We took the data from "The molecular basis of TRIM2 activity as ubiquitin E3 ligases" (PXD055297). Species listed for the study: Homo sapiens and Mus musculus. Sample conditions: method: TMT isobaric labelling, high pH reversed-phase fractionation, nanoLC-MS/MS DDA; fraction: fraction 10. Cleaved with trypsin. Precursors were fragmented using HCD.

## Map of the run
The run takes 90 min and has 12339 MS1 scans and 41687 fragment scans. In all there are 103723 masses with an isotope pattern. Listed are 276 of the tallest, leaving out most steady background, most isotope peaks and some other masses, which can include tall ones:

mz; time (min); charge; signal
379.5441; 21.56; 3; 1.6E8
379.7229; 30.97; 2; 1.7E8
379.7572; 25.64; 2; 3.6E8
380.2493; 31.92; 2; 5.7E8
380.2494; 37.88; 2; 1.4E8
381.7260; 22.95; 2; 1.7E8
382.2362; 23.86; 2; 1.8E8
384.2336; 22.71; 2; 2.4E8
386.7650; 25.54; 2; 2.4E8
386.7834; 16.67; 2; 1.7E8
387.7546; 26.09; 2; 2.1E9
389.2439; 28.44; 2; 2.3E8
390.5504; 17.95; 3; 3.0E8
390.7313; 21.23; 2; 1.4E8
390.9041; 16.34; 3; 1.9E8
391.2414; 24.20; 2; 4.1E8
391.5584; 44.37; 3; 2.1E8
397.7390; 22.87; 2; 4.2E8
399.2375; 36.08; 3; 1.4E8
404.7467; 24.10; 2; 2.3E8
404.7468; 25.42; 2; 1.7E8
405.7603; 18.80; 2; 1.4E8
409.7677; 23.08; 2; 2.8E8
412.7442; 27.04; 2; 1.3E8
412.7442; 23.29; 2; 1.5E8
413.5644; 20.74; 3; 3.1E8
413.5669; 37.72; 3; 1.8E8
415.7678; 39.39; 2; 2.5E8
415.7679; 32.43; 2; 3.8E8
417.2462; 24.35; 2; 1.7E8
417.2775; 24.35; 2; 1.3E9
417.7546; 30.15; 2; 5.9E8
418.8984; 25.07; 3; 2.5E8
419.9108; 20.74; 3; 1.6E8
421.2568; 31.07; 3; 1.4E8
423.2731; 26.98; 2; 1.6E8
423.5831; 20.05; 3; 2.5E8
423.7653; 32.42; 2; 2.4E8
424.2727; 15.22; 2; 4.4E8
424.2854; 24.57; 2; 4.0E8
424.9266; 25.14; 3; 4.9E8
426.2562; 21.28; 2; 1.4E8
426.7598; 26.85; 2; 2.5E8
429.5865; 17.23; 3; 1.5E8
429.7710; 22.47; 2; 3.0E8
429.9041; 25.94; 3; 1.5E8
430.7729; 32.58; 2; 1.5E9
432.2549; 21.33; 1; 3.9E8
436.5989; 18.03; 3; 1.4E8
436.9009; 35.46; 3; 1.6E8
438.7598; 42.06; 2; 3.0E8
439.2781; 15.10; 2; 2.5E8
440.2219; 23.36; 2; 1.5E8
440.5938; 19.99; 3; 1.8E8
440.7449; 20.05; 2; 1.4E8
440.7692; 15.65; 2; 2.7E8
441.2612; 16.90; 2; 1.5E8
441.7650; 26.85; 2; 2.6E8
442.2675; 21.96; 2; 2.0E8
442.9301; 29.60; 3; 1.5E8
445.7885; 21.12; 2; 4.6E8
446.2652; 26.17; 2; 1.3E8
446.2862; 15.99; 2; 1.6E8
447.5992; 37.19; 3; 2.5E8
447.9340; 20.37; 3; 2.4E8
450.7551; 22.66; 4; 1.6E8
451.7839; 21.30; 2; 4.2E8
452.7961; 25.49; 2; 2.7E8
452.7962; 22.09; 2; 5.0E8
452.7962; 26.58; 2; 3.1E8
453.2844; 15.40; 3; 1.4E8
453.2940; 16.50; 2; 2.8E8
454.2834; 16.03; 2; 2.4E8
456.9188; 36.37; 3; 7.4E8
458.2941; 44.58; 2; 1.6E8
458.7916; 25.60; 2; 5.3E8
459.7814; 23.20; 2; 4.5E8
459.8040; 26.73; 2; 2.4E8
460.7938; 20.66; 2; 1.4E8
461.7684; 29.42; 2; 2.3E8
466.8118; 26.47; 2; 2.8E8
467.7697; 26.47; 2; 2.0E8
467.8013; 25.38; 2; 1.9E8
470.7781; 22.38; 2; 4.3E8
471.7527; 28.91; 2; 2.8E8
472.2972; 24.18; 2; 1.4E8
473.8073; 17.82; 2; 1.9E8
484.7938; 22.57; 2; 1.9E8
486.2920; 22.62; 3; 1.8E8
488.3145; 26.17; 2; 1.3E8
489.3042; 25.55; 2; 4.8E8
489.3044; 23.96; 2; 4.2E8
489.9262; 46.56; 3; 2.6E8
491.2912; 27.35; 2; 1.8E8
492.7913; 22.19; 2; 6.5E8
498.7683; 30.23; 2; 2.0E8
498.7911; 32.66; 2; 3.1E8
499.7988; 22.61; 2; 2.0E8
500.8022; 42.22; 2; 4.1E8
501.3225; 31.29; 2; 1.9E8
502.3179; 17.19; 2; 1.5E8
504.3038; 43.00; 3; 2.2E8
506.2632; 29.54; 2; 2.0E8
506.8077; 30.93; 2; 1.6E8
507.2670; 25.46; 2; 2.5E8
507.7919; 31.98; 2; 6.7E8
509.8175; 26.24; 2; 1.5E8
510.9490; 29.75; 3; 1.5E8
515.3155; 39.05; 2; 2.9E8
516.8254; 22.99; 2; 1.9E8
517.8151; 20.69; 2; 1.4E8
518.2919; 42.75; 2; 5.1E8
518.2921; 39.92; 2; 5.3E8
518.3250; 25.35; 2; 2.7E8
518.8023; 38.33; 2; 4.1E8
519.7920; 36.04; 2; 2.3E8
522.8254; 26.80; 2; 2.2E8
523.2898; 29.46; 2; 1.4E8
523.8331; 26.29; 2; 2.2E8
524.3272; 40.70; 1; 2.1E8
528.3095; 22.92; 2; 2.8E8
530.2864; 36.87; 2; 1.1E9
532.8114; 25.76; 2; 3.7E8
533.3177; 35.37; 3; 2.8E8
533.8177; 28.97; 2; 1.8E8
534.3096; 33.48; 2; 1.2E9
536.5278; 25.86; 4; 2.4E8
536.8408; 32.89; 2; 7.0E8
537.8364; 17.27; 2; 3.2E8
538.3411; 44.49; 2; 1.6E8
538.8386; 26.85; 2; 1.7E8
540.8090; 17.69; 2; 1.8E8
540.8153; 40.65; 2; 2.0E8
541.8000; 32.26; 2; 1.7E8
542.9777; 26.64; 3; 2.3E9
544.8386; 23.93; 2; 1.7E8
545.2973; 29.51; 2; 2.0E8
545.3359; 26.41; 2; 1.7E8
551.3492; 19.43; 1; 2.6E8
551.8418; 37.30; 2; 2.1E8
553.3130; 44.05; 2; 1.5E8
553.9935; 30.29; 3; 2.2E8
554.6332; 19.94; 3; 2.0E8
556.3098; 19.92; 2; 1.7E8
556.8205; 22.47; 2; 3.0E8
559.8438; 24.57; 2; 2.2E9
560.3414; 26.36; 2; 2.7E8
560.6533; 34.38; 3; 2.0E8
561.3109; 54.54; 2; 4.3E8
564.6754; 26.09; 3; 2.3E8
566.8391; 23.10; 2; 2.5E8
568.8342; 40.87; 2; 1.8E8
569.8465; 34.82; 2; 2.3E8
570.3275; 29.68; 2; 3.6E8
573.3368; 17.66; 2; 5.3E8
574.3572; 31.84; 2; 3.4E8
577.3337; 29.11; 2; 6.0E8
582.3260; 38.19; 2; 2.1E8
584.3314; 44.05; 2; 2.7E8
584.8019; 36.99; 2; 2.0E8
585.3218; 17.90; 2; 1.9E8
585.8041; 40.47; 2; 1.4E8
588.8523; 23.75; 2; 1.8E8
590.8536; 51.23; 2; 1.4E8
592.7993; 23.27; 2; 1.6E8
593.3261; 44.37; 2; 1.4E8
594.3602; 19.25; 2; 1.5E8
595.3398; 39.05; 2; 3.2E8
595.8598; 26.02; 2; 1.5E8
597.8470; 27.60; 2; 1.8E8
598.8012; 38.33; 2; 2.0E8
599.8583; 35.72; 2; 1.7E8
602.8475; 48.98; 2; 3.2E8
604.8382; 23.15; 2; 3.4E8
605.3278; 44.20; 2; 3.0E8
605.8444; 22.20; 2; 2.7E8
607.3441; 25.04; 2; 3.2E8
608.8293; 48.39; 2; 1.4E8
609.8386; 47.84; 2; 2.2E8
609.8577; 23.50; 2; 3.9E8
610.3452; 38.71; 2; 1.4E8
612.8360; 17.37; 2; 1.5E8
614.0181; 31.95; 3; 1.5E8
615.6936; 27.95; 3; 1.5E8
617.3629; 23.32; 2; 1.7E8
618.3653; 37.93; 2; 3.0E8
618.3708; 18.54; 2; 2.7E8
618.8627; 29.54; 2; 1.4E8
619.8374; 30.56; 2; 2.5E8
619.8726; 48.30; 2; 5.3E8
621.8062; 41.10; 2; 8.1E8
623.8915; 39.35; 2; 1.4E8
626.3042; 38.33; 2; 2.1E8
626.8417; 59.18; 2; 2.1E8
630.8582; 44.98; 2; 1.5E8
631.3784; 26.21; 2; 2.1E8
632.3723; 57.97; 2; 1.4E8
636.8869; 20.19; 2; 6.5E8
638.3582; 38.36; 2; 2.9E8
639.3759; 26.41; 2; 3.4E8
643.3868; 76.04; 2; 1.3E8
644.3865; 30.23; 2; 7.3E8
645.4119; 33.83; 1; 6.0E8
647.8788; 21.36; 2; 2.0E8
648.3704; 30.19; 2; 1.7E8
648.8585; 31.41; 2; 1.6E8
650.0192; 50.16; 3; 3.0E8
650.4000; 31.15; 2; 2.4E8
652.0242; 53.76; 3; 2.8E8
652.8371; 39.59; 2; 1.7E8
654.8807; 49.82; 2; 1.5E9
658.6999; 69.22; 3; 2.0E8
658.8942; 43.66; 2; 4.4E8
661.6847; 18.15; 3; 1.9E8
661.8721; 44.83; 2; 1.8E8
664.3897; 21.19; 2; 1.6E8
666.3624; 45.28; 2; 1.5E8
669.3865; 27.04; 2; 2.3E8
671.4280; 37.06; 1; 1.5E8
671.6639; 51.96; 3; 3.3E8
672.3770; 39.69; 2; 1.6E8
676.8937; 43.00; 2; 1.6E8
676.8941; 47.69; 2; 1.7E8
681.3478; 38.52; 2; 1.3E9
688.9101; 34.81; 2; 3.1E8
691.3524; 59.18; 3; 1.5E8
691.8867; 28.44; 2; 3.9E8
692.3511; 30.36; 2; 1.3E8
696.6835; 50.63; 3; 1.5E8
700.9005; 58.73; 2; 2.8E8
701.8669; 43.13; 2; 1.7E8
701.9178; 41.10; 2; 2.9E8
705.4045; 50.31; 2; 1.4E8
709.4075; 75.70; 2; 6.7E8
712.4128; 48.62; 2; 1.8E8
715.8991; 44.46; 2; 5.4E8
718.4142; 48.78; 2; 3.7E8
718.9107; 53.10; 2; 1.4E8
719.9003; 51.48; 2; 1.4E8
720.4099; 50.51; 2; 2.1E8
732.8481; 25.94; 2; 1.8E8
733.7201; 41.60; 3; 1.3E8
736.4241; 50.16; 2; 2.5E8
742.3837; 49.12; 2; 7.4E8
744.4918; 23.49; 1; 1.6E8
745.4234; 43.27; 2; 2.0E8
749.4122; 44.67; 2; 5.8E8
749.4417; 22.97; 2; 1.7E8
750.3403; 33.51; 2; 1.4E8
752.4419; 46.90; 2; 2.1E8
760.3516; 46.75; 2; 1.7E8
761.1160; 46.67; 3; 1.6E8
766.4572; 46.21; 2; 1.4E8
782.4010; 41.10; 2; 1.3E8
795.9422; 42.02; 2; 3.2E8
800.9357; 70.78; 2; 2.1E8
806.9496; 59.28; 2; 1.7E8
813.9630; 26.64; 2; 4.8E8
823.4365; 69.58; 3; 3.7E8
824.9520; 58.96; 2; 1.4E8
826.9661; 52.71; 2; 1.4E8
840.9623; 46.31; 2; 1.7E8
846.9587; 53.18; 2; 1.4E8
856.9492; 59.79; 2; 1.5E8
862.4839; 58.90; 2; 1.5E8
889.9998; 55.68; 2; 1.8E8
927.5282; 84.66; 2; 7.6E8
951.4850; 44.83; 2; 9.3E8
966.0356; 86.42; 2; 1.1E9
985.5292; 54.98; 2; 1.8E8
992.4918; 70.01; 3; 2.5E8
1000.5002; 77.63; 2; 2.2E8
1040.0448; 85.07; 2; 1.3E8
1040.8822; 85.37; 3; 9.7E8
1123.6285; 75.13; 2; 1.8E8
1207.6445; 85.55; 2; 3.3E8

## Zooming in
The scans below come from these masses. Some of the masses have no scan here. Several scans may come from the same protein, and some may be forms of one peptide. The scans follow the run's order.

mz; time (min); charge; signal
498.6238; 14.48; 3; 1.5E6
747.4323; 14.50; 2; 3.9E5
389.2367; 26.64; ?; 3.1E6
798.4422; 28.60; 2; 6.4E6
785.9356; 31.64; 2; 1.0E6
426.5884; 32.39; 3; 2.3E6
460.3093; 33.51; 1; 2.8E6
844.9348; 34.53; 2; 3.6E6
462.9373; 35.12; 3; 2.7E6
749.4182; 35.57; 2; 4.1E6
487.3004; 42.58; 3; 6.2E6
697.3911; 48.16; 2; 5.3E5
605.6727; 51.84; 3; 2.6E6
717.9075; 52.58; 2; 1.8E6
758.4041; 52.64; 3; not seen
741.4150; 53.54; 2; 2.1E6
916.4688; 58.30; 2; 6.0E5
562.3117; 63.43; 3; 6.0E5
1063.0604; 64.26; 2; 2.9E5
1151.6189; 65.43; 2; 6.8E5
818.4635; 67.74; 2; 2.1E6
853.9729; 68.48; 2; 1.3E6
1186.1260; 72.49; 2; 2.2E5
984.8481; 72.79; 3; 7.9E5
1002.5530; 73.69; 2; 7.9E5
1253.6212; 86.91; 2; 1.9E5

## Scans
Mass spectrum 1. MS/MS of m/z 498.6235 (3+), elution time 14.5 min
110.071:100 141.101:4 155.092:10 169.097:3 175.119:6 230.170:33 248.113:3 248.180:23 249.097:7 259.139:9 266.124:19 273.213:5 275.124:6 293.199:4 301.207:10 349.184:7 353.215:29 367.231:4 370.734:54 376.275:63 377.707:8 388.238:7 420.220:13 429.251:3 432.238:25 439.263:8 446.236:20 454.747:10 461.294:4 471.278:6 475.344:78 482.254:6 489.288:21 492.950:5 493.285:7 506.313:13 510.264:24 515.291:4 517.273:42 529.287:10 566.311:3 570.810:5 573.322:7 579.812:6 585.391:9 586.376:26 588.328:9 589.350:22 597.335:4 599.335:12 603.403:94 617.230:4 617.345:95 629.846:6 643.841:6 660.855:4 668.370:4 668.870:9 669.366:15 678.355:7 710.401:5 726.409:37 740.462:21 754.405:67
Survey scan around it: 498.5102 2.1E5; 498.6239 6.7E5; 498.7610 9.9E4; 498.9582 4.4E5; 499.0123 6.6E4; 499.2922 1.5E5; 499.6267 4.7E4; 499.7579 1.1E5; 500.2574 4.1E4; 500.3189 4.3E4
Match: (+229.16)-ASTQHHQVK(+229.16)
ID confidence: 99%
Protein: Guanine nucleotide-binding protein-like 3-like protein (Gnl3l, Q6PGG6)
Ions assigned:
110.07	imm. H
230.17	tag ion
266.12	internal-QH
273.21	a1
275.12	internal-HH
301.21	b1
370.73	y4 2+
376.28	y1
377.71	b5 2+
388.24	b2
439.26	y5 2+
446.24	b6 2+
461.29	a3
471.28	b3-H2O
475.34	y2
489.29	b3
492.95	precursor-NH3 3+
493.29	precursor-NH3 3+ M+1
510.26	b7 2+
585.39	y3-H2O
586.38	y3-NH3
588.33	y8-H2O 2+
589.35	a4
597.34	y8 2+
599.34	b4-H2O
603.40	y3
617.35	b4
726.41	a5
740.46	y4
754.41	b5

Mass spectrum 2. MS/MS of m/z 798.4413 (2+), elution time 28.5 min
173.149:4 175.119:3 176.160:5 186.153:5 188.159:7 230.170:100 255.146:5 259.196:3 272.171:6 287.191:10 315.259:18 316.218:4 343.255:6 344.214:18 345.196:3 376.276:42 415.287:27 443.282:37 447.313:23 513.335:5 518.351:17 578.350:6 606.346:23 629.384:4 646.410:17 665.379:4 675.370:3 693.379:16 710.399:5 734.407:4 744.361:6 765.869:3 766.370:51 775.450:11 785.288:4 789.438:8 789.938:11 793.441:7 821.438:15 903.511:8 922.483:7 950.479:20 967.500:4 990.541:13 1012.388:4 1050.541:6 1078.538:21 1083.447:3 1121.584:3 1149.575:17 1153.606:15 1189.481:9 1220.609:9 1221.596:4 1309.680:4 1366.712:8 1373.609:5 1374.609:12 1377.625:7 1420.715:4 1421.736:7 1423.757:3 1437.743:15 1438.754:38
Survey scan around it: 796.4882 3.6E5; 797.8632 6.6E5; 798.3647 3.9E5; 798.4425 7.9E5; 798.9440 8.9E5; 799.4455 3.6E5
Match: (+229.16)-GGVYSQEQAAK(+229.16)
ID confidence: 99%
Protein: Guanine nucleotide-binding protein-like 3-like protein (Gnl3l, Q6PGG6)
Ions assigned:
230.17	tag ion
259.20	a1
287.19	b1
316.22	a2
344.21	b2
376.28	y1
415.29	a3
443.28	b3
447.31	y2
518.35	y3
578.35	a4
606.35	b4
629.38	y4-NH3
646.41	y4
665.38	a5
675.37	b5-H2O
693.38	b5
775.45	y5
789.44	precursor-H2O 2+
789.94	precursor-NH3 2+
793.44	a6
821.44	b6
903.51	y6
922.48	a7
950.48	b7
990.54	y7
1050.54	a8
1078.54	b8
1121.58	a9
1149.58	b9
1153.61	y8
1220.61	b10

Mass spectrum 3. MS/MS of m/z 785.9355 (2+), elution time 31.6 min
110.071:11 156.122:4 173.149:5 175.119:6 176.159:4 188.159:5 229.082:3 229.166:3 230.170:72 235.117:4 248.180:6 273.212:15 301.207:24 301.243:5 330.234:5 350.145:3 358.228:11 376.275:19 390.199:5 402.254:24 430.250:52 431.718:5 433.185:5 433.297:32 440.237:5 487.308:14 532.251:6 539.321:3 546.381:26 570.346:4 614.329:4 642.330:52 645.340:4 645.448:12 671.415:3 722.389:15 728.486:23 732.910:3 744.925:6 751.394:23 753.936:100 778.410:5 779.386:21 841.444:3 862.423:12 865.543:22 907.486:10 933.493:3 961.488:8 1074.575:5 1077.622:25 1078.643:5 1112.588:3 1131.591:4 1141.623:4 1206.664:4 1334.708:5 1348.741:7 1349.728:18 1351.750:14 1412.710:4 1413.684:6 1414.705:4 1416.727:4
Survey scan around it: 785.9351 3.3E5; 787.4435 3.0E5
Match: (+229.16)-AEPDHM(+15.99)VLGK(+229.16)
ID confidence: 99%
Protein: Isoleucine--tRNA ligase, cytoplasmic (Iars1, Q8BU30)
Ions assigned:
110.07	imm. H
230.17	tag ion
273.21	a1
301.21	b1
350.15	internal-PDH
376.28	y1
390.20	b5 2+
402.25	a2
430.25	b2
433.30	y2
546.38	y3
642.33	b4
645.45	y4
728.49	y5-CH4SO
751.39	a5
753.94	precursor-CH4SO 2+
779.39	b5
862.42	b6-CH4SO
865.54	y6-CH4SO
961.49	b7-CH4SO
1074.58	b8-CH4SO
1077.62	y8-CH4SO
1141.62	y8
1206.66	y9-CH4SO

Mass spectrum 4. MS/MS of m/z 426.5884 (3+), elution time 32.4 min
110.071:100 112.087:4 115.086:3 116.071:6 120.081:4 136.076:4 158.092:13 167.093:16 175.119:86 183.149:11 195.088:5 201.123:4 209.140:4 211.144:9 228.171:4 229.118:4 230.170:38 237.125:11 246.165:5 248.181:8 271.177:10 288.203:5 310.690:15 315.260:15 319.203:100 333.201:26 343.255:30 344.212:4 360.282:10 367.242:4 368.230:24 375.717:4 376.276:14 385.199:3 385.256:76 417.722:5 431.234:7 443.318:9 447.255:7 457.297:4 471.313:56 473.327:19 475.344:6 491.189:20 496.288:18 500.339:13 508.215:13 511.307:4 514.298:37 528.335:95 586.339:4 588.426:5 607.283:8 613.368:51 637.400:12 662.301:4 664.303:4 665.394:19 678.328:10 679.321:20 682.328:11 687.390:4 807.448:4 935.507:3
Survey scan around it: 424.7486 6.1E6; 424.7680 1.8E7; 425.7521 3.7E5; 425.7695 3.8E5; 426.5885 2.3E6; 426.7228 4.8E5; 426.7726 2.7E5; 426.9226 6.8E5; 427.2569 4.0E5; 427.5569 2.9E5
Match: (+229.16)-LQGHVEPLR
ID confidence: 99%
Protein: E3 ubiquitin-protein ligase TRIM41 (Trim41, Q5NCC3)
Ions assigned:
110.07	imm. H
112.09	imm. R-NH3
158.09	y1-NH3
167.09	internal-GH-CO
175.12	y1
183.15	internal-PL-CO
195.09	internal-GH
201.12	internal-VE-CO
211.14	internal-PL
229.12	internal-VE
230.17	tag ion
271.18	y2-NH3
288.20	y2
315.26	a1
333.20	b4 2+
343.26	b1
367.24	y3-H2O
368.23	y3-NH3
375.72	y6 2+
385.26	y3
443.32	a2
447.26	b6 2+
471.31	b2
496.29	y4-H2O
500.34	a3
511.31	b3-NH3
514.30	y4
528.34	b3
613.37	y5
637.40	a4
665.39	b4
807.45	y7
935.51	y8

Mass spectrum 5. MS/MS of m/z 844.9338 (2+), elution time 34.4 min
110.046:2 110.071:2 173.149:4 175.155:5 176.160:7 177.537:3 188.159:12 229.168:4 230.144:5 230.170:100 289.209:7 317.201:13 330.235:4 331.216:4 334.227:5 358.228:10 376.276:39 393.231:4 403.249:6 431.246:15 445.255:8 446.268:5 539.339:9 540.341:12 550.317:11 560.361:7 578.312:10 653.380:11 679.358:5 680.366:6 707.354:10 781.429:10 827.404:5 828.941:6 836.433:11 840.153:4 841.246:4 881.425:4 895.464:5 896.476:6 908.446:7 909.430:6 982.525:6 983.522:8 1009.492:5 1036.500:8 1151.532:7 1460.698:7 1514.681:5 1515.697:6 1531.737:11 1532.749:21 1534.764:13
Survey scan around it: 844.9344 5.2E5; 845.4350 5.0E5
Match: (+229.16)-SNFESNQNYK(+229.16)
ID confidence: 99%
Protein: Isoleucine--tRNA ligase, cytoplasmic (Iars1, Q8BU30)
Ions assigned:
230.17	tag ion
289.21	a1
317.20	b1
376.28	y1
403.25	a2
431.25	b2
539.34	y2
550.32	a3
578.31	b3
653.38	y3
679.36	a4
707.35	b4
781.43	y4
836.43	precursor-NH3 2+
908.45	b6
982.53	y6
1036.50	b7

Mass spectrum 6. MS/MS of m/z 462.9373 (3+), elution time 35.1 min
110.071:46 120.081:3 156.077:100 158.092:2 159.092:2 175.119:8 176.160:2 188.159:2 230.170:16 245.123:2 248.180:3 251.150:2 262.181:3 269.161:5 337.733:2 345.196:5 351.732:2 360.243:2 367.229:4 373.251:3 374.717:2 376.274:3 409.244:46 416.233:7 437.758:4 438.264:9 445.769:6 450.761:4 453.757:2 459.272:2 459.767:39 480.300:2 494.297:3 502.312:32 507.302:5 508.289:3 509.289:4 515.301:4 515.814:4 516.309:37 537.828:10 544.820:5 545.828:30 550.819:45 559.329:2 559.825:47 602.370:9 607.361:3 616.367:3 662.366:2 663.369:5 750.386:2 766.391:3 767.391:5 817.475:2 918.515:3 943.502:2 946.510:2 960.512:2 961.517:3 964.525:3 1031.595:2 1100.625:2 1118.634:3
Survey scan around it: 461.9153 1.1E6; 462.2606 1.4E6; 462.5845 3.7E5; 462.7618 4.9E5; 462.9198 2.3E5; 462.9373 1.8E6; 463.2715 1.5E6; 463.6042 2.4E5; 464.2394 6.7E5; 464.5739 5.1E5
Match: (+229.16)-DK(+229.16)DTLSIH
ID confidence: 99%
Protein: Isoleucine--tRNA ligase, cytoplasmic (Iars1, Q8BU30)
Ions assigned:
110.07	imm. H
156.08	y1
230.17	tag ion
251.15	y2-H2O
269.16	y2
345.20	b1
351.73	b2 2+
409.24	b3 2+
450.76	b4-H2O 2+
459.77	b4 2+
507.30	b5-H2O 2+
516.31	b5 2+
550.82	b6-H2O 2+
559.83	b6 2+
607.36	b7-H2O 2+
616.37	b7 2+
817.48	b3
1100.63	b6-H2O
1118.63	b6

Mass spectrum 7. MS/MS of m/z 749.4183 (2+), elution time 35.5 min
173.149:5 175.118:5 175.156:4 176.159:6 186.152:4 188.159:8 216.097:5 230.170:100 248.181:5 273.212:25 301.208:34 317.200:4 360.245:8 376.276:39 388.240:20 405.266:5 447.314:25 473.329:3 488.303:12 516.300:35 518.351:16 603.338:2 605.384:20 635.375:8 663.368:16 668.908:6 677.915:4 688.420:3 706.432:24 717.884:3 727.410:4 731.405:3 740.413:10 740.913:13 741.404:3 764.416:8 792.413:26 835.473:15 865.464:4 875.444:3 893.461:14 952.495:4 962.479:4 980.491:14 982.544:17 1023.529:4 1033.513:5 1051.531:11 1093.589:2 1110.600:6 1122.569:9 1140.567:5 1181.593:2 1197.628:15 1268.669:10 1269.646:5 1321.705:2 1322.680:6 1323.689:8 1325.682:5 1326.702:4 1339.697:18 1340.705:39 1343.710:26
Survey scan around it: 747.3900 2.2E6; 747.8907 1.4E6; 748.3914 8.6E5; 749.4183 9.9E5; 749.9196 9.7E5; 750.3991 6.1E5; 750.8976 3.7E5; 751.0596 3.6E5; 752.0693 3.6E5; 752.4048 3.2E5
Match: (+229.16)-ASQFETSAAK(+229.16)
ID confidence: 99%
Protein: Vesicle-associated membrane protein 2 (Vamp2, P63044) (or a close relative)
Ions assigned:
216.10	internal-SQ
230.17	tag ion
273.21	a1
301.21	b1
360.25	a2
376.28	y1
388.24	b2
447.31	y2
488.30	a3
516.30	b3
518.35	y3
605.38	y4
635.38	a4
663.37	b4
688.42	y5-H2O
706.43	y5
740.41	precursor-H2O 2+
740.91	precursor-NH3 2+
764.42	a5
792.41	b5
835.47	y6
865.46	a6
875.44	b6-H2O
893.46	b6
952.50	a7
962.48	b7-H2O
980.49	b7
982.54	y7
1023.53	a8
1033.51	b8-H2O
1051.53	b8
1110.60	y8
1122.57	b9
1197.63	y9

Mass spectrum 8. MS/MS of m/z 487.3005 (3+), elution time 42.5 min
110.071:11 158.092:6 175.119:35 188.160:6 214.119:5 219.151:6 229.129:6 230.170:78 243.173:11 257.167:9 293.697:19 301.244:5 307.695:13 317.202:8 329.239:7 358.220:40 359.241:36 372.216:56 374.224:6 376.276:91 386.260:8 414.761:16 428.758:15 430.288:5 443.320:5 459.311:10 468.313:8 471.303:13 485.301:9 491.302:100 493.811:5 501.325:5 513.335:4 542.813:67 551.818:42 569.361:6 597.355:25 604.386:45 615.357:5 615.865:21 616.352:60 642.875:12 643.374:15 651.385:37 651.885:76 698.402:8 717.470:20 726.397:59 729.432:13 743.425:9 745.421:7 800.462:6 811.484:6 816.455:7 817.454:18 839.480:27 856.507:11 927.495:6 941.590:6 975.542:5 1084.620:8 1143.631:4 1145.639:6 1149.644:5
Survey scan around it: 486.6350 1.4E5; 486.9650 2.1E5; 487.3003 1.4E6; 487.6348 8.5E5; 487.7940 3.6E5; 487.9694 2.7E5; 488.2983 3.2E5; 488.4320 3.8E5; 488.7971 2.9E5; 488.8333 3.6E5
Match: (+229.16)-VREELIDK(+229.16)
ID confidence: 99%
Protein: Isoleucine--tRNA ligase, cytoplasmic (Iars1, Q8BU30)
Ions assigned:
230.17	tag ion
243.17	b2 2+
301.24	a1
307.70	b3 2+
329.24	b1
359.24	y4 2+
372.22	b4 2+
376.28	y1
428.76	b5 2+
468.31	b2-NH3
485.30	b6 2+
491.30	y2
542.81	b7 2+
597.36	b3-NH3
604.39	y3
717.47	y4
726.40	b4-NH3
743.43	b4
839.48	b5-NH3
856.51	b5
1084.62	b7

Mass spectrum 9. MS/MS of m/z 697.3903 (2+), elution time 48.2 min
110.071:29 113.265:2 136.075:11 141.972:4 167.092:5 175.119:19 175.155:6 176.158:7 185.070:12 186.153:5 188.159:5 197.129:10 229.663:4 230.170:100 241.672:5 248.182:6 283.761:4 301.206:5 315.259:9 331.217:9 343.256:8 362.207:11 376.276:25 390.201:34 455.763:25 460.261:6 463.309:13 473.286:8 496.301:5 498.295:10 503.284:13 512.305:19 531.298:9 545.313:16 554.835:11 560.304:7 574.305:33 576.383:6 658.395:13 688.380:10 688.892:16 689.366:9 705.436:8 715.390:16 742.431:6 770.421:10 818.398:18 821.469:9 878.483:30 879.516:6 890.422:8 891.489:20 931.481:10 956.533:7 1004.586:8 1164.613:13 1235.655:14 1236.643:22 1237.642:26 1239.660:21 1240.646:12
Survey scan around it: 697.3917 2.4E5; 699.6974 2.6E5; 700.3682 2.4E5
Match: (+229.16)-C(+57.02)IGEELSK(+229.16)
ID confidence: 99%
Protein: Cytochrome P450 1B1 (Cyp1b1, Q64429)
Ions assigned:
230.17	tag ion
362.21	a1
376.28	y1
390.20	b1
463.31	y2
503.28	b2
560.30	b3
576.38	y3
688.38	precursor-H2O 2+
688.89	precursor-NH3 2+
705.44	y4
818.40	b5
891.49	y6
931.48	b6
1004.59	y7

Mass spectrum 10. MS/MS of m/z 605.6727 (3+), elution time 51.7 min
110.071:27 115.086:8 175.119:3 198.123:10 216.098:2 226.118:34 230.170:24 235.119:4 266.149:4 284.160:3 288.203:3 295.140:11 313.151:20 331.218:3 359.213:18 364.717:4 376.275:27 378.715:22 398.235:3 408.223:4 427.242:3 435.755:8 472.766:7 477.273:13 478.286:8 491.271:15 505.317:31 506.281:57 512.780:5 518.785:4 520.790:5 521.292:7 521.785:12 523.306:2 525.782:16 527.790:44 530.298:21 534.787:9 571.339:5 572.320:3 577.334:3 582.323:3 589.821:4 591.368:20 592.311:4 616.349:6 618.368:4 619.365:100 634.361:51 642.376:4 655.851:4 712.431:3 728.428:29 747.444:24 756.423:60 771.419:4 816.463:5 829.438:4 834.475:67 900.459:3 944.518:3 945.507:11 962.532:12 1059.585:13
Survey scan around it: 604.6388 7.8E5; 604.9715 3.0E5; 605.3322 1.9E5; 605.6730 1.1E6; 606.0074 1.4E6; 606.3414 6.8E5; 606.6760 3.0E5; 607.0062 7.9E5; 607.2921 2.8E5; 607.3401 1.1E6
Match: (+229.16)-EFIHPQSIEEK(+229.16)
ID confidence: 99%
Protein: Isoform ATE1-2 of Arginyl-tRNA--protein transferase 1 (Ate1, Q9Z2A5-2) (or a close relative)
Ions assigned:
110.07	imm. H
198.12	internal-PQ-CO
216.10	internal-QS
226.12	internal-PQ
230.17	tag ion
235.12	internal-HP
295.14	internal-PQS-H2O
313.15	internal-PQS
331.22	a1
359.21	b1
376.28	y1
378.72	b4 2+
427.24	b5 2+
472.77	y6-H2O 2+
478.29	a2
491.27	b6 2+
505.32	y2
506.28	b2
521.29	y7-H2O 2+
521.79	y7-NH3 2+
525.78	b7-H2O 2+
530.30	y7 2+
534.79	b7 2+
582.32	b8-H2O 2+
589.82	y8-H2O 2+
591.37	a3
616.35	y3-H2O
619.37	b3
634.36	y3
655.85	b9 2+
728.43	a4
747.44	y4
756.42	b4
816.46	y5-H2O
834.48	y5
944.52	y6-H2O
945.51	y6-NH3
962.53	y6
1059.59	y7

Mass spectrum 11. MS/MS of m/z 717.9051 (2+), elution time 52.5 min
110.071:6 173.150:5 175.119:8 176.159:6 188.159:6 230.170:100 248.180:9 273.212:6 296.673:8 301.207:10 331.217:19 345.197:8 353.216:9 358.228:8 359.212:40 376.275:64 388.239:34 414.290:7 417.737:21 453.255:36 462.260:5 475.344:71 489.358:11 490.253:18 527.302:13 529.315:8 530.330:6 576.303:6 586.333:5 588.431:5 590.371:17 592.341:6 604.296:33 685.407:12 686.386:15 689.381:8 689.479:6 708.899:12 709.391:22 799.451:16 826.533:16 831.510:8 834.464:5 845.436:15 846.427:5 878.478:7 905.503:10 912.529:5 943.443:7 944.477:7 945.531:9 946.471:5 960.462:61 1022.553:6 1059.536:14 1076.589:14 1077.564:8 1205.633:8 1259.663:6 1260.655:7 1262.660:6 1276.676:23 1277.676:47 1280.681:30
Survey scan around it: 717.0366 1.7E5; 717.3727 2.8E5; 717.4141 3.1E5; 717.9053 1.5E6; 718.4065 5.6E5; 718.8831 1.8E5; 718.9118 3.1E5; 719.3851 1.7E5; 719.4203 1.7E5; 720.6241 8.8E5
Match: (+229.16)-EMNLQDVK(+229.16)
ID confidence: 98%
Protein: Exocyst complex component 4 (Exoc4, O35382)
Ions assigned:
230.17	tag ion
331.22	a1
359.21	b1
376.28	y1
462.26	a2
475.34	y2
490.25	b2
576.30	a3
590.37	y3
604.30	b3
708.90	precursor-H2O 2+
709.39	precursor-NH3 2+
831.51	y5
845.44	b5
943.44	b6-NH3
960.46	b6
1059.54	b7
1076.59	y7

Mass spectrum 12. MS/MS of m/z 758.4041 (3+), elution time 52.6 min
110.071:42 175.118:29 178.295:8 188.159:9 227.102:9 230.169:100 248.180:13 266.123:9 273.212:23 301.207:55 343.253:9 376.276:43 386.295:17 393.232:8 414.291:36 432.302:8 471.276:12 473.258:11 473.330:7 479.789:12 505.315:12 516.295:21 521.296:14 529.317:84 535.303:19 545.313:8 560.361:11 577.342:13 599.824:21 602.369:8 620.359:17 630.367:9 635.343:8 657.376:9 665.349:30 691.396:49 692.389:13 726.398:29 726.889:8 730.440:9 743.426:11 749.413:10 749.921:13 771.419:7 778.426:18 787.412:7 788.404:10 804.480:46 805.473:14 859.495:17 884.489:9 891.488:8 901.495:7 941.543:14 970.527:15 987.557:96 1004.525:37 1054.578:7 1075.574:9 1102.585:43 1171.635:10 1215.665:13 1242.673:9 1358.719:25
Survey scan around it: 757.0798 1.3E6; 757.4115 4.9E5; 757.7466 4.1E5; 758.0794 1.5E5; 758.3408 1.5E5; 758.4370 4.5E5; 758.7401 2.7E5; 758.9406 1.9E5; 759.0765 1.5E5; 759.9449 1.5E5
Match: (+229.16)-YQVAIHQEAPEIC(+57.02)EK(+229.16)
ID confidence: 99%
Protein: Isoform ATE1-2 of Arginyl-tRNA--protein transferase 1 (Ate1, Q9Z2A5-2) (or a close relative)
Ions assigned:
110.07	imm. H
230.17	tag ion
376.28	y1
393.23	b1
471.28	b6 2+
505.32	y2
521.30	b2
535.30	b7 2+
599.82	b8 2+
620.36	b3
635.34	b9 2+
665.35	y3
691.40	b4
778.43	y4
804.48	b5
941.54	b6
1004.53	y6
1075.57	y7

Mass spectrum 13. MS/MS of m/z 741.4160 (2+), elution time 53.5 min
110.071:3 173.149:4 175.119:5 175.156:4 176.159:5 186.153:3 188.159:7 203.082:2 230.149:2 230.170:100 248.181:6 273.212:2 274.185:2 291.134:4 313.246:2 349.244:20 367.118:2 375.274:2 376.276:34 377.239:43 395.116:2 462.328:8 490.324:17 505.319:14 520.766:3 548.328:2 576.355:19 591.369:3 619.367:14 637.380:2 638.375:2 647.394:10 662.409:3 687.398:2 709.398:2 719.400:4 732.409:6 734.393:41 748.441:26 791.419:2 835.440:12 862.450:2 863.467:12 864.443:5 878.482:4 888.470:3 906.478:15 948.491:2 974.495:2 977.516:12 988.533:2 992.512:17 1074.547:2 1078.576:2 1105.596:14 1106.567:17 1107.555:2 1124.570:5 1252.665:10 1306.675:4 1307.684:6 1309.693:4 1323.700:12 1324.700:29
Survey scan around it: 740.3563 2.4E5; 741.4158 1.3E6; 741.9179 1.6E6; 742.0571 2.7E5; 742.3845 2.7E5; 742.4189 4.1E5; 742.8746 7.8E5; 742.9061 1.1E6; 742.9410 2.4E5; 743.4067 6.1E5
Match: (+229.16)-FIEDTAAEK(+229.16)
ID confidence: 99%
Protein: Aminoacylase-1 (Acy1, Q99JW2)
Ions assigned:
230.17	tag ion
349.24	a1
376.28	y1
377.24	b1
462.33	a2
490.32	b2
505.32	y2
576.36	y3
591.37	a3
619.37	b3
647.39	y4
732.41	precursor-H2O 2+
734.39	b4
748.44	y5
835.44	b5
863.47	y6
878.48	a6
888.47	b6-H2O
906.48	b6
974.50	y7-H2O
977.52	b7
992.51	y7
1105.60	y8
1106.57	b8

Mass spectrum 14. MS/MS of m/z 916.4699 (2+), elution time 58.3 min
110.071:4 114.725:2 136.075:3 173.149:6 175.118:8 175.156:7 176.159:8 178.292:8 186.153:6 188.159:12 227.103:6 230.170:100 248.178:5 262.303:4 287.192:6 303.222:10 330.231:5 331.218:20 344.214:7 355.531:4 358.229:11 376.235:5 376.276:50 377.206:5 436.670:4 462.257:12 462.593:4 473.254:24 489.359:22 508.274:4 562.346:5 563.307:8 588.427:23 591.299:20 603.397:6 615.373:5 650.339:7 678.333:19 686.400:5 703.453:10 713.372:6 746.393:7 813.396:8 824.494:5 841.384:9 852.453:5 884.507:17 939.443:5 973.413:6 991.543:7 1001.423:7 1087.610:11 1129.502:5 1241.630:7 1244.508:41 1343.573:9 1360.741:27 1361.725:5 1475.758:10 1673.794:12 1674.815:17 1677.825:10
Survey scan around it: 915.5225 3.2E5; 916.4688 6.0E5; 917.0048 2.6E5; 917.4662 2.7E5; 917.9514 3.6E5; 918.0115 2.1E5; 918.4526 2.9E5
Match: (+229.16)-TMESYC(+57.02)QDVLK(+229.16)
ID confidence: 99%
Protein: Guanine nucleotide-binding protein-like 3-like protein (Gnl3l, Q6PGG6)
Ions assigned:
136.08	imm. Y
230.17	tag ion
303.22	a1
331.22	b1
376.28	y1
462.26	b2
489.36	y2
563.31	a3
588.43	y3
591.30	b3
650.34	a4
678.33	b4
703.45	y4
991.54	y6
1001.42	b6
1241.63	y8
1244.51	b8
1343.57	b9

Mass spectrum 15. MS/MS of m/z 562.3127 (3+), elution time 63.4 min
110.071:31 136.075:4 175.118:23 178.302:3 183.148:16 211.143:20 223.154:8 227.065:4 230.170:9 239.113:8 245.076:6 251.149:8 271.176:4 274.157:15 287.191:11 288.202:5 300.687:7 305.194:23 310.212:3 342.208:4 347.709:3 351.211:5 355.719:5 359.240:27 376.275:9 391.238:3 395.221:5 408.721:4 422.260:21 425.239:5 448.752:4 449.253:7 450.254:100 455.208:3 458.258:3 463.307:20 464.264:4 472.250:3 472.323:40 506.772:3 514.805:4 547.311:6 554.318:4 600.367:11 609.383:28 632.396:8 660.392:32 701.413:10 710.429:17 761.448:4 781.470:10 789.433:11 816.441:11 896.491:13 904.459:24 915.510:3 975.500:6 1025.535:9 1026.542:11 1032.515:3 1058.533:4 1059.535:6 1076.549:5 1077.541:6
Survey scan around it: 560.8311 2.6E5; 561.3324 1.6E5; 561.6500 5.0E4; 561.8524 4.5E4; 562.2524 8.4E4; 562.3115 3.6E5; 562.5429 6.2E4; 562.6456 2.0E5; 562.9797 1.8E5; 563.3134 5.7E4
Match: (+229.16)-GYPLEDATHIALR
ID confidence: 99%
Protein: Ganglioside-induced differentiation-associated protein 2 (Gdap2, Q9DBL2)
Ions assigned:
110.07	imm. H
136.08	imm. Y
175.12	y1
183.15	internal-PL-CO
211.14	internal-PL
223.15	internal-HI-CO
227.07	internal-ED-H2O
230.17	tag ion
239.11	internal-TH
245.08	internal-ED
251.15	internal-HI
271.18	y2-NH3
287.19	b1
288.20	y2
305.19	y5 2+
342.21	y3-NH3
355.72	y6 2+
359.24	y3
391.24	y7 2+
422.26	a2
448.75	y8 2+
450.25	b2
472.32	y4
547.31	b3
609.38	y5
632.40	a4
660.39	b4
710.43	y6
781.47	y7
789.43	b5
896.49	y8
904.46	b6
975.50	b7
1025.54	y9
1026.54	y9 M+1
1058.53	b8-H2O
1076.55	b8

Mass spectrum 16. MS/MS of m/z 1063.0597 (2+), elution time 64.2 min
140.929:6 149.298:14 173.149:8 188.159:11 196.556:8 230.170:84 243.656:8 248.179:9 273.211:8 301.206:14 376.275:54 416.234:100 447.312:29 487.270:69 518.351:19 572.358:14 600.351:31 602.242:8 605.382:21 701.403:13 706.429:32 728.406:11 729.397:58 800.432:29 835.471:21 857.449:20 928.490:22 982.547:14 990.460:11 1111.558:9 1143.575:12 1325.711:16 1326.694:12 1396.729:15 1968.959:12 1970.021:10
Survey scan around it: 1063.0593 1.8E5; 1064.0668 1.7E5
Against scan 7, this peptide measures about 627.28 Da heavier. The peaks in common include scan 7's b1, y1, y2, y3, y4, y5, y6 and y7. Shifted by that mass: scan 7's b3 to 1143.58 (b10 here).
Match: (+229.16)-ADALQ(+0.98)AGASQFETSAAK(+229.16)
ID confidence: 99%
Protein: Vesicle-associated membrane protein 2 (Vamp2, P63044) (or a close relative)
Ions assigned:
230.17	tag ion
273.21	a1
301.21	b1
376.28	y1
416.23	b2
447.31	y2
487.27	b3
518.35	y3
572.36	a4
600.35	b4
605.38	y4
701.40	a5
706.43	y5
729.40	b5
800.43	b6
835.47	y6
857.45	b7
928.49	b8
982.55	y7
1143.58	b10
1396.73	y12

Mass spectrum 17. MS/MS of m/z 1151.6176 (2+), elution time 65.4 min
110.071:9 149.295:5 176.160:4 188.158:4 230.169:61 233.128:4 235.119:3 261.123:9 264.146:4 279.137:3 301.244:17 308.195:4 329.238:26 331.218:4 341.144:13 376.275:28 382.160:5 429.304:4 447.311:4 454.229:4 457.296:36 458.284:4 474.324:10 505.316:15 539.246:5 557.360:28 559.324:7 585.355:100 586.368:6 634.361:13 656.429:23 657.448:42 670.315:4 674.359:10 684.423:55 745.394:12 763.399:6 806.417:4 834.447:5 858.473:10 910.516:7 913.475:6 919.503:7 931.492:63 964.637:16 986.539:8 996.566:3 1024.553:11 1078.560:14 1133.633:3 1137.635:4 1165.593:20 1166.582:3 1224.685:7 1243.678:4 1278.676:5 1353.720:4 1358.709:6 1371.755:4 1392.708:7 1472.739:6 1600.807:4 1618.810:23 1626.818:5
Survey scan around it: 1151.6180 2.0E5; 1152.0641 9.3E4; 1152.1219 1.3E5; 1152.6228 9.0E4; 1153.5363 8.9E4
Match: (+229.16)-VQQVPENISFPAEEEK(+229.16)
ID confidence: 99%
Protein: Isoleucine--tRNA ligase, cytoplasmic (Iars1, Q8BU30)
Ions assigned:
230.17	tag ion
301.24	a1
329.24	b1
341.14	internal-PEN
376.28	y1
429.30	a2
454.23	internal-QVPE
457.30	b2
505.32	y2
557.36	a3
585.36	b3
634.36	y3
656.43	a4
684.42	b4
745.39	y4-H2O
763.40	y4
834.45	y5
910.52	b6
913.48	y6-H2O
931.49	y6
996.57	a7
1024.55	b7
1078.56	y7
1137.64	b8
1165.59	y8
1224.69	b9
1278.68	y9
1353.72	b10-H2O
1371.76	b10
1392.71	y10
1600.81	y12-H2O
1618.81	y12

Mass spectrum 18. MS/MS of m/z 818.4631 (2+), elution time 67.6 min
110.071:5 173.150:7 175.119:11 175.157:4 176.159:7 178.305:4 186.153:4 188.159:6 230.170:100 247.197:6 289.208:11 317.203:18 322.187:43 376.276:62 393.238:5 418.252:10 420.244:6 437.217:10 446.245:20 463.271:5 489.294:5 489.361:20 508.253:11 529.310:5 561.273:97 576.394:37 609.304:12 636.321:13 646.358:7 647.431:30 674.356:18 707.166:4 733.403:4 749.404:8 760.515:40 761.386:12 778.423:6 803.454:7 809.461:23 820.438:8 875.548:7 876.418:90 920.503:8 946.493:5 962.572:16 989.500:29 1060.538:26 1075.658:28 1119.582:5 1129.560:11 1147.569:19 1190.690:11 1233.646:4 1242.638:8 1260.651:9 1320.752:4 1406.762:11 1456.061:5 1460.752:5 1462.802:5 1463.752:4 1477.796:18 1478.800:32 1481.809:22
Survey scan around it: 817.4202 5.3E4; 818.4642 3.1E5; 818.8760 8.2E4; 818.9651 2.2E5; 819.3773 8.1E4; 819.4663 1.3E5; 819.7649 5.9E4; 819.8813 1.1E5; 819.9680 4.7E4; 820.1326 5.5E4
Match: (+229.16)-SEDLSDIASLK(+229.16)
ID confidence: 99%
Protein: Ganglioside-induced differentiation-associated protein 2 (Gdap2, Q9DBL2)
Ions assigned:
230.17	tag ion
289.21	a1
317.20	b1
376.28	y1
418.25	a2
446.25	b2
489.36	y2
561.27	b3
576.39	y3
646.36	a4
647.43	y4
674.36	b4
760.52	y5
761.39	b5
809.46	precursor-H2O 2+
875.55	y6
876.42	b6
962.57	y7
989.50	b7
1060.54	b8
1075.66	y8
1119.58	a9
1129.56	b9-H2O
1147.57	b9
1190.69	y9
1242.64	b10-H2O
1260.65	b10

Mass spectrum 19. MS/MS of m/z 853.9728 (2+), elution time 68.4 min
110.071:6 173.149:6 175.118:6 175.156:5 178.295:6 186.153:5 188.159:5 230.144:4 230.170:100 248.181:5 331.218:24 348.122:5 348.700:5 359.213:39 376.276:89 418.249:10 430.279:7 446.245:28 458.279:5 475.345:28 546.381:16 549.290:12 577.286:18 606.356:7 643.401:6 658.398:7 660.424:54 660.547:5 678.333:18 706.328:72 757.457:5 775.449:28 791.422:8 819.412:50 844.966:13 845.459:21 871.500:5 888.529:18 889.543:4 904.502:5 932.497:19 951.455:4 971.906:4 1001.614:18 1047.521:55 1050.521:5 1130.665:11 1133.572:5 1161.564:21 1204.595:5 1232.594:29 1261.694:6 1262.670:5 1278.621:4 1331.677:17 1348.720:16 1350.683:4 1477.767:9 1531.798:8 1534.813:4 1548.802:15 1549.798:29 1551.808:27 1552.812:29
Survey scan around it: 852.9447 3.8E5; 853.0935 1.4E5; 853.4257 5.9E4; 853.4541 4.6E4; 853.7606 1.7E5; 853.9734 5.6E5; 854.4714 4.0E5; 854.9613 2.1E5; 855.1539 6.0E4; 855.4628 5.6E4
Match: (+229.16)-ESMELLDNAVK(+229.16)
ID confidence: 99%
Protein: Cytochrome P450 1B1 (Cyp1b1, Q64429)
Ions assigned:
230.17	tag ion
331.22	a1
348.12	internal-SME
359.21	b1
376.28	y1
418.25	a2
446.25	b2
475.35	y2
546.38	y3
549.29	a3
577.29	b3
643.40	y4-NH3
660.42	y4
678.33	a4
706.33	b4
775.45	y5
791.42	a5
819.41	b5
844.97	precursor-H2O 2+
845.46	precursor-NH3 2+
871.50	y6-NH3
888.53	y6
904.50	a6
932.50	b6
1001.61	y7
1047.52	b7
1130.67	y8
1133.57	a8
1161.56	b8
1232.59	b9
1261.69	y9
1331.68	b10

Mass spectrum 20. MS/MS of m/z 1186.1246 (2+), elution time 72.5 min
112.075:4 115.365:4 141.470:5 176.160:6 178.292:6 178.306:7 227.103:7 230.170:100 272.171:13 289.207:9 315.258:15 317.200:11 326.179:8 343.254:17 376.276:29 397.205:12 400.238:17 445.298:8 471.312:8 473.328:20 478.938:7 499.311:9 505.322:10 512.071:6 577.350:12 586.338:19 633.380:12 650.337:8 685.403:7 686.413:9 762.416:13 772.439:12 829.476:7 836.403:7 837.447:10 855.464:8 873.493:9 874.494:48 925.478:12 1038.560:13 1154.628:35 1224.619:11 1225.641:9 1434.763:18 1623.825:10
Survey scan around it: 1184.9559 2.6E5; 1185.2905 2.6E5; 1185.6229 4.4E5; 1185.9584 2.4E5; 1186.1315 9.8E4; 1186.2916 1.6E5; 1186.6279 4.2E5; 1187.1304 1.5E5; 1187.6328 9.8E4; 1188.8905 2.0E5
Match: (+229.16)-SM(+15.99)VSVSTPIADIYEQEK(+229.16)
ID confidence: 99%
Protein: Microtubule-associated protein 1 light chain 3 alpha (Map1lc3a, Q91VR7)
Ions assigned:
230.17	tag ion
289.21	a1
317.20	b1
376.28	y1
397.21	internal-PIAD
400.24	b2-CH4SO
505.32	y2
586.34	b4-CH4SO
633.38	y3
650.34	b4
685.40	b5-CH4SO
762.42	y4
772.44	b6-CH4SO
925.48	y5
1038.56	y6
1224.62	y8
1434.76	y10

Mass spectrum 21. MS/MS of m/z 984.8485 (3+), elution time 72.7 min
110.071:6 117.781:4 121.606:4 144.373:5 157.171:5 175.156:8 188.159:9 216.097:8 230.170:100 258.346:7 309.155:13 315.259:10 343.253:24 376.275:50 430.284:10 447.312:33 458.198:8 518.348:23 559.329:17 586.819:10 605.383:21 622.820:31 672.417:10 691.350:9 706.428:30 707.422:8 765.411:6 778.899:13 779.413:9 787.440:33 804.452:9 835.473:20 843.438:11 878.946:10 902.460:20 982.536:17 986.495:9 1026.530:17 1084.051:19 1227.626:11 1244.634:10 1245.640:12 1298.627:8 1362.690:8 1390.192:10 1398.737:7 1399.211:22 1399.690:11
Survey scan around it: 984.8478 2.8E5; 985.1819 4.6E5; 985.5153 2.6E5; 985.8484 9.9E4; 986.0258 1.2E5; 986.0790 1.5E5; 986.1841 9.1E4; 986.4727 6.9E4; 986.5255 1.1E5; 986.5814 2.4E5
Against scan 7, this peptide measures about 1454.70 Da heavier. The peaks in common include that scan's y1, y2, y3, y4, y5, y6 and y7.
Match: (+229.16)-LSELDDRADALQAGASQFETSAAK(+229.16)
ID confidence: 99%
Protein: Vesicle-associated membrane protein 2 (Vamp2, P63044) (or a close relative)
Ions assigned:
216.10	internal-SQ
230.17	tag ion
315.26	a1
343.25	b1
376.28	y1
430.28	b2
447.31	y2
458.20	internal-DDRA
518.35	y3
559.33	b3
605.38	y4
622.82	b9 2+
672.42	b4
706.43	y5
778.90	b12 2+
787.44	b5
835.47	y6
902.46	b6
982.54	y7
1244.63	b9
1245.64	b9 M+1
1298.63	b10-NH3

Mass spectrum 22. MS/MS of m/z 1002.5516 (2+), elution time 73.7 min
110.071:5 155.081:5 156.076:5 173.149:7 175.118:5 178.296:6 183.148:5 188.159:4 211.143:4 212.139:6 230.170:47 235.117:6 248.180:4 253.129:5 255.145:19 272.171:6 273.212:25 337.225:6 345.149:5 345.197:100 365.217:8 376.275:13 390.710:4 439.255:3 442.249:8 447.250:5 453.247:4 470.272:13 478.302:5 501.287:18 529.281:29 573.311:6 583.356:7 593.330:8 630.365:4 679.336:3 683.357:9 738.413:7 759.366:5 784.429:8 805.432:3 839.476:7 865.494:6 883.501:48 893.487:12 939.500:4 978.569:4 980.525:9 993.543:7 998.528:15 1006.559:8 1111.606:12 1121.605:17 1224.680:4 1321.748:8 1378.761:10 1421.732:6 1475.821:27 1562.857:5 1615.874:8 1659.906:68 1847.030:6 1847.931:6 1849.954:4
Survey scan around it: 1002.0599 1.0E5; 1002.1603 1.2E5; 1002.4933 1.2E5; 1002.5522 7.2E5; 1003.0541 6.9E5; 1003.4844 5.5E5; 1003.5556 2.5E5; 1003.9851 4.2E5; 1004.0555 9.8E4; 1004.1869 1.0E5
Match: (+229.16)-DPSPGPLIDVSNIPTPR
ID confidence: 99%
Protein: Exocyst complex component 4 (Exoc4, O35382)
Ions assigned:
155.08	internal-PG
175.12	y1
183.15	internal-PL-CO
211.14	internal-PL
230.17	tag ion
255.15	y2-NH3
272.17	y2
345.20	b1
365.22	internal-PGPL
439.26	internal-PLID
442.25	b2
453.25	y4-NH3
470.27	y4
478.30	internal-PGPLI
501.29	a3
529.28	b3
583.36	y5
593.33	internal-PGPLID
683.36	b5
738.41	y14 2+
784.43	y7
865.49	y8-H2O
883.50	y8
893.49	b7
980.53	y9-H2O
993.54	precursor-H2O 2+
998.53	y9
1006.56	b8
1111.61	y10
1121.61	b9
1224.68	y11
1321.75	y12
1378.76	y13
1421.73	b12
1475.82	y14
1562.86	y15
1659.91	y16

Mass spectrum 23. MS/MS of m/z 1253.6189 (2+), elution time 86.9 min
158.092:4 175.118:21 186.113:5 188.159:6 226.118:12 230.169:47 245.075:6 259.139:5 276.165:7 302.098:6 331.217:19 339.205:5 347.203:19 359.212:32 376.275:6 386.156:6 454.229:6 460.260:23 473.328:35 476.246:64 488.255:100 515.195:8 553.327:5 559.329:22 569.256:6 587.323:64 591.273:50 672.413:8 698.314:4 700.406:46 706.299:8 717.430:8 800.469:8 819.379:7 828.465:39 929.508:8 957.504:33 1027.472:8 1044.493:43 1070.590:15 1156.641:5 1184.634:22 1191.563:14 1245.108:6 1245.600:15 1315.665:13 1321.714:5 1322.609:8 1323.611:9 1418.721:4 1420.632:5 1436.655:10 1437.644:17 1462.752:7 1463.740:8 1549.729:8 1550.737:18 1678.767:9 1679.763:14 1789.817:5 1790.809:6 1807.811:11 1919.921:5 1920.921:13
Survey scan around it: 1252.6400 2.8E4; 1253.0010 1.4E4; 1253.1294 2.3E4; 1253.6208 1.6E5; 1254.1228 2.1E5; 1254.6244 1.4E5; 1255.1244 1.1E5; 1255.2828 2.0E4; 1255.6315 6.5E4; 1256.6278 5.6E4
Match: (+229.16)-EEVLQELNMFPQLDDEATR
ID confidence: 99%
Protein: Guanine nucleotide-binding protein-like 3-like protein (Gnl3l, Q6PGG6)
Ions assigned:
158.09	y1-NH3
175.12	y1
226.12	internal-PQ
230.17	tag ion
245.08	internal-DE
259.14	y2-NH3
276.17	y2
331.22	a1
347.20	y3
359.21	b1
454.23	internal-PQLD
460.26	a2
476.25	y4
488.26	b2
559.33	a3
569.26	internal-PQLDD
587.32	b3
591.27	y5
672.41	a4
700.41	b4
706.30	y6
800.47	a5
819.38	y7
828.47	b5
929.51	a6
957.50	b6
1027.47	y9-NH3
1044.49	y9
1070.59	b7
1156.64	a8
1184.63	b8
1191.56	y10
1245.11	precursor-NH3 2+
1245.60	precursor-NH3 2+ M+1
1315.67	b9
1322.61	y11
1323.61	y11 M+1
1436.66	y12
1462.75	b10
1549.73	y13
1678.77	y14
1679.76	y14 M+1
1789.82	y15-NH3
1790.81	y15-NH3 M+1
1919.92	y16

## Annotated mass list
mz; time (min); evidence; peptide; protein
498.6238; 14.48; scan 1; (+229.16)-ASTQHHQVK(+229.16); Gnl3l
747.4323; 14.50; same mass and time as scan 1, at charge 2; (+229.16)-ASTQHHQVK(+229.16); Gnl3l
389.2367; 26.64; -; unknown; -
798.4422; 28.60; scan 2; (+229.16)-GGVYSQEQAAK(+229.16); Gnl3l
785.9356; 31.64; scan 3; (+229.16)-AEPDHM(+15.99)VLGK(+229.16); Iars1
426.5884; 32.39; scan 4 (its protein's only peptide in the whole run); (+229.16)-LQGHVEPLR; Trim41 (rests on one peptide)
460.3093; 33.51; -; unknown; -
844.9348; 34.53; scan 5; (+229.16)-SNFESNQNYK(+229.16); Iars1
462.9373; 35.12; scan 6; (+229.16)-DK(+229.16)DTLSIH; Iars1
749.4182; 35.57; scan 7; (+229.16)-ASQFETSAAK(+229.16); Vamp2 (or a close relative)
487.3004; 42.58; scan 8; (+229.16)-VREELIDK(+229.16); Iars1
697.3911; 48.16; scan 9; (+229.16)-C(+57.02)IGEELSK(+229.16); Cyp1b1
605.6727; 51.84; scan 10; (+229.16)-EFIHPQSIEEK(+229.16); Ate1 (or a close relative)
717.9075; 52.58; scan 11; (+229.16)-EMNLQDVK(+229.16); Exoc4
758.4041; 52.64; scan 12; (+229.16)-YQVAIHQEAPEIC(+57.02)EK(+229.16); Ate1 (or a close relative)
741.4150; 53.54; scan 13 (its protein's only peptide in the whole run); (+229.16)-FIEDTAAEK(+229.16); Acy1 (rests on one peptide)
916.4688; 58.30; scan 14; (+229.16)-TMESYC(+57.02)QDVLK(+229.16); Gnl3l
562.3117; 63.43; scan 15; (+229.16)-GYPLEDATHIALR; Gdap2
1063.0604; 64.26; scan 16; (+229.16)-ADALQ(+0.98)AGASQFETSAAK(+229.16); Vamp2 (or a close relative)
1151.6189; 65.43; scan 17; (+229.16)-VQQVPENISFPAEEEK(+229.16); Iars1
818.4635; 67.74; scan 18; (+229.16)-SEDLSDIASLK(+229.16); Gdap2
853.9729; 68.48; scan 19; (+229.16)-ESMELLDNAVK(+229.16); Cyp1b1
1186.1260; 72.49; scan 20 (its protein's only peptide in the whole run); (+229.16)-SM(+15.99)VSVSTPIADIYEQEK(+229.16); Map1lc3a (rests on one peptide)
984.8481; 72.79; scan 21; (+229.16)-LSELDDRADALQAGASQFETSAAK(+229.16); Vamp2 (or a close relative)
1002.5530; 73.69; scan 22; (+229.16)-DPSPGPLIDVSNIPTPR; Exoc4
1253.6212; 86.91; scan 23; (+229.16)-EEVLQELNMFPQLDDEATR; Gnl3l

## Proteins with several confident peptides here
- Scans 1, 2, 14 and 23: 4 peptides of Guanine nucleotide-binding protein-like 3-like protein (Gnl3l, Q6PGG6). These scans cover residues 77-87, 96-114, 194-202 and 370-380 of its 577 residues.
- Scans 3, 5, 6, 8 and 17: 5 peptides of Isoleucine--tRNA ligase, cytoplasmic (Iars1, Q8BU30). These scans cover residues 2-17, 190-199, 795-802, 809-816 and 894-903 of its 1262 residues.
- Scans 7, 16 and 21: 3 peptides of Vesicle-associated membrane protein 2 (Vamp2, P63044). These scans cover residues 60-83 of its 116 residues. Each could also come from a close relative.
- Scans 9 and 19: 2 peptides of Cytochrome P450 1B1 (Cyp1b1, Q64429). These scans cover residues 470-477 and 524-534 of its 543 residues.
- Scans 10 and 12: 2 peptides of Isoform ATE1-2 of Arginyl-tRNA--protein transferase 1 (Ate1, Q9Z2A5-2). These scans cover residues 168-178 and 296-310 of its 516 residues. Each could also come from a close relative.
- Scans 11 and 22: 2 peptides of Exocyst complex component 4 (Exoc4, O35382). These scans cover residues 224-240 and 258-265 of its 975 residues.
- Scans 15 and 18: 2 peptides of Ganglioside-induced differentiation-associated protein 2 (Gdap2, Q9DBL2). These scans cover residues 175-187 and 329-339 of its 498 residues.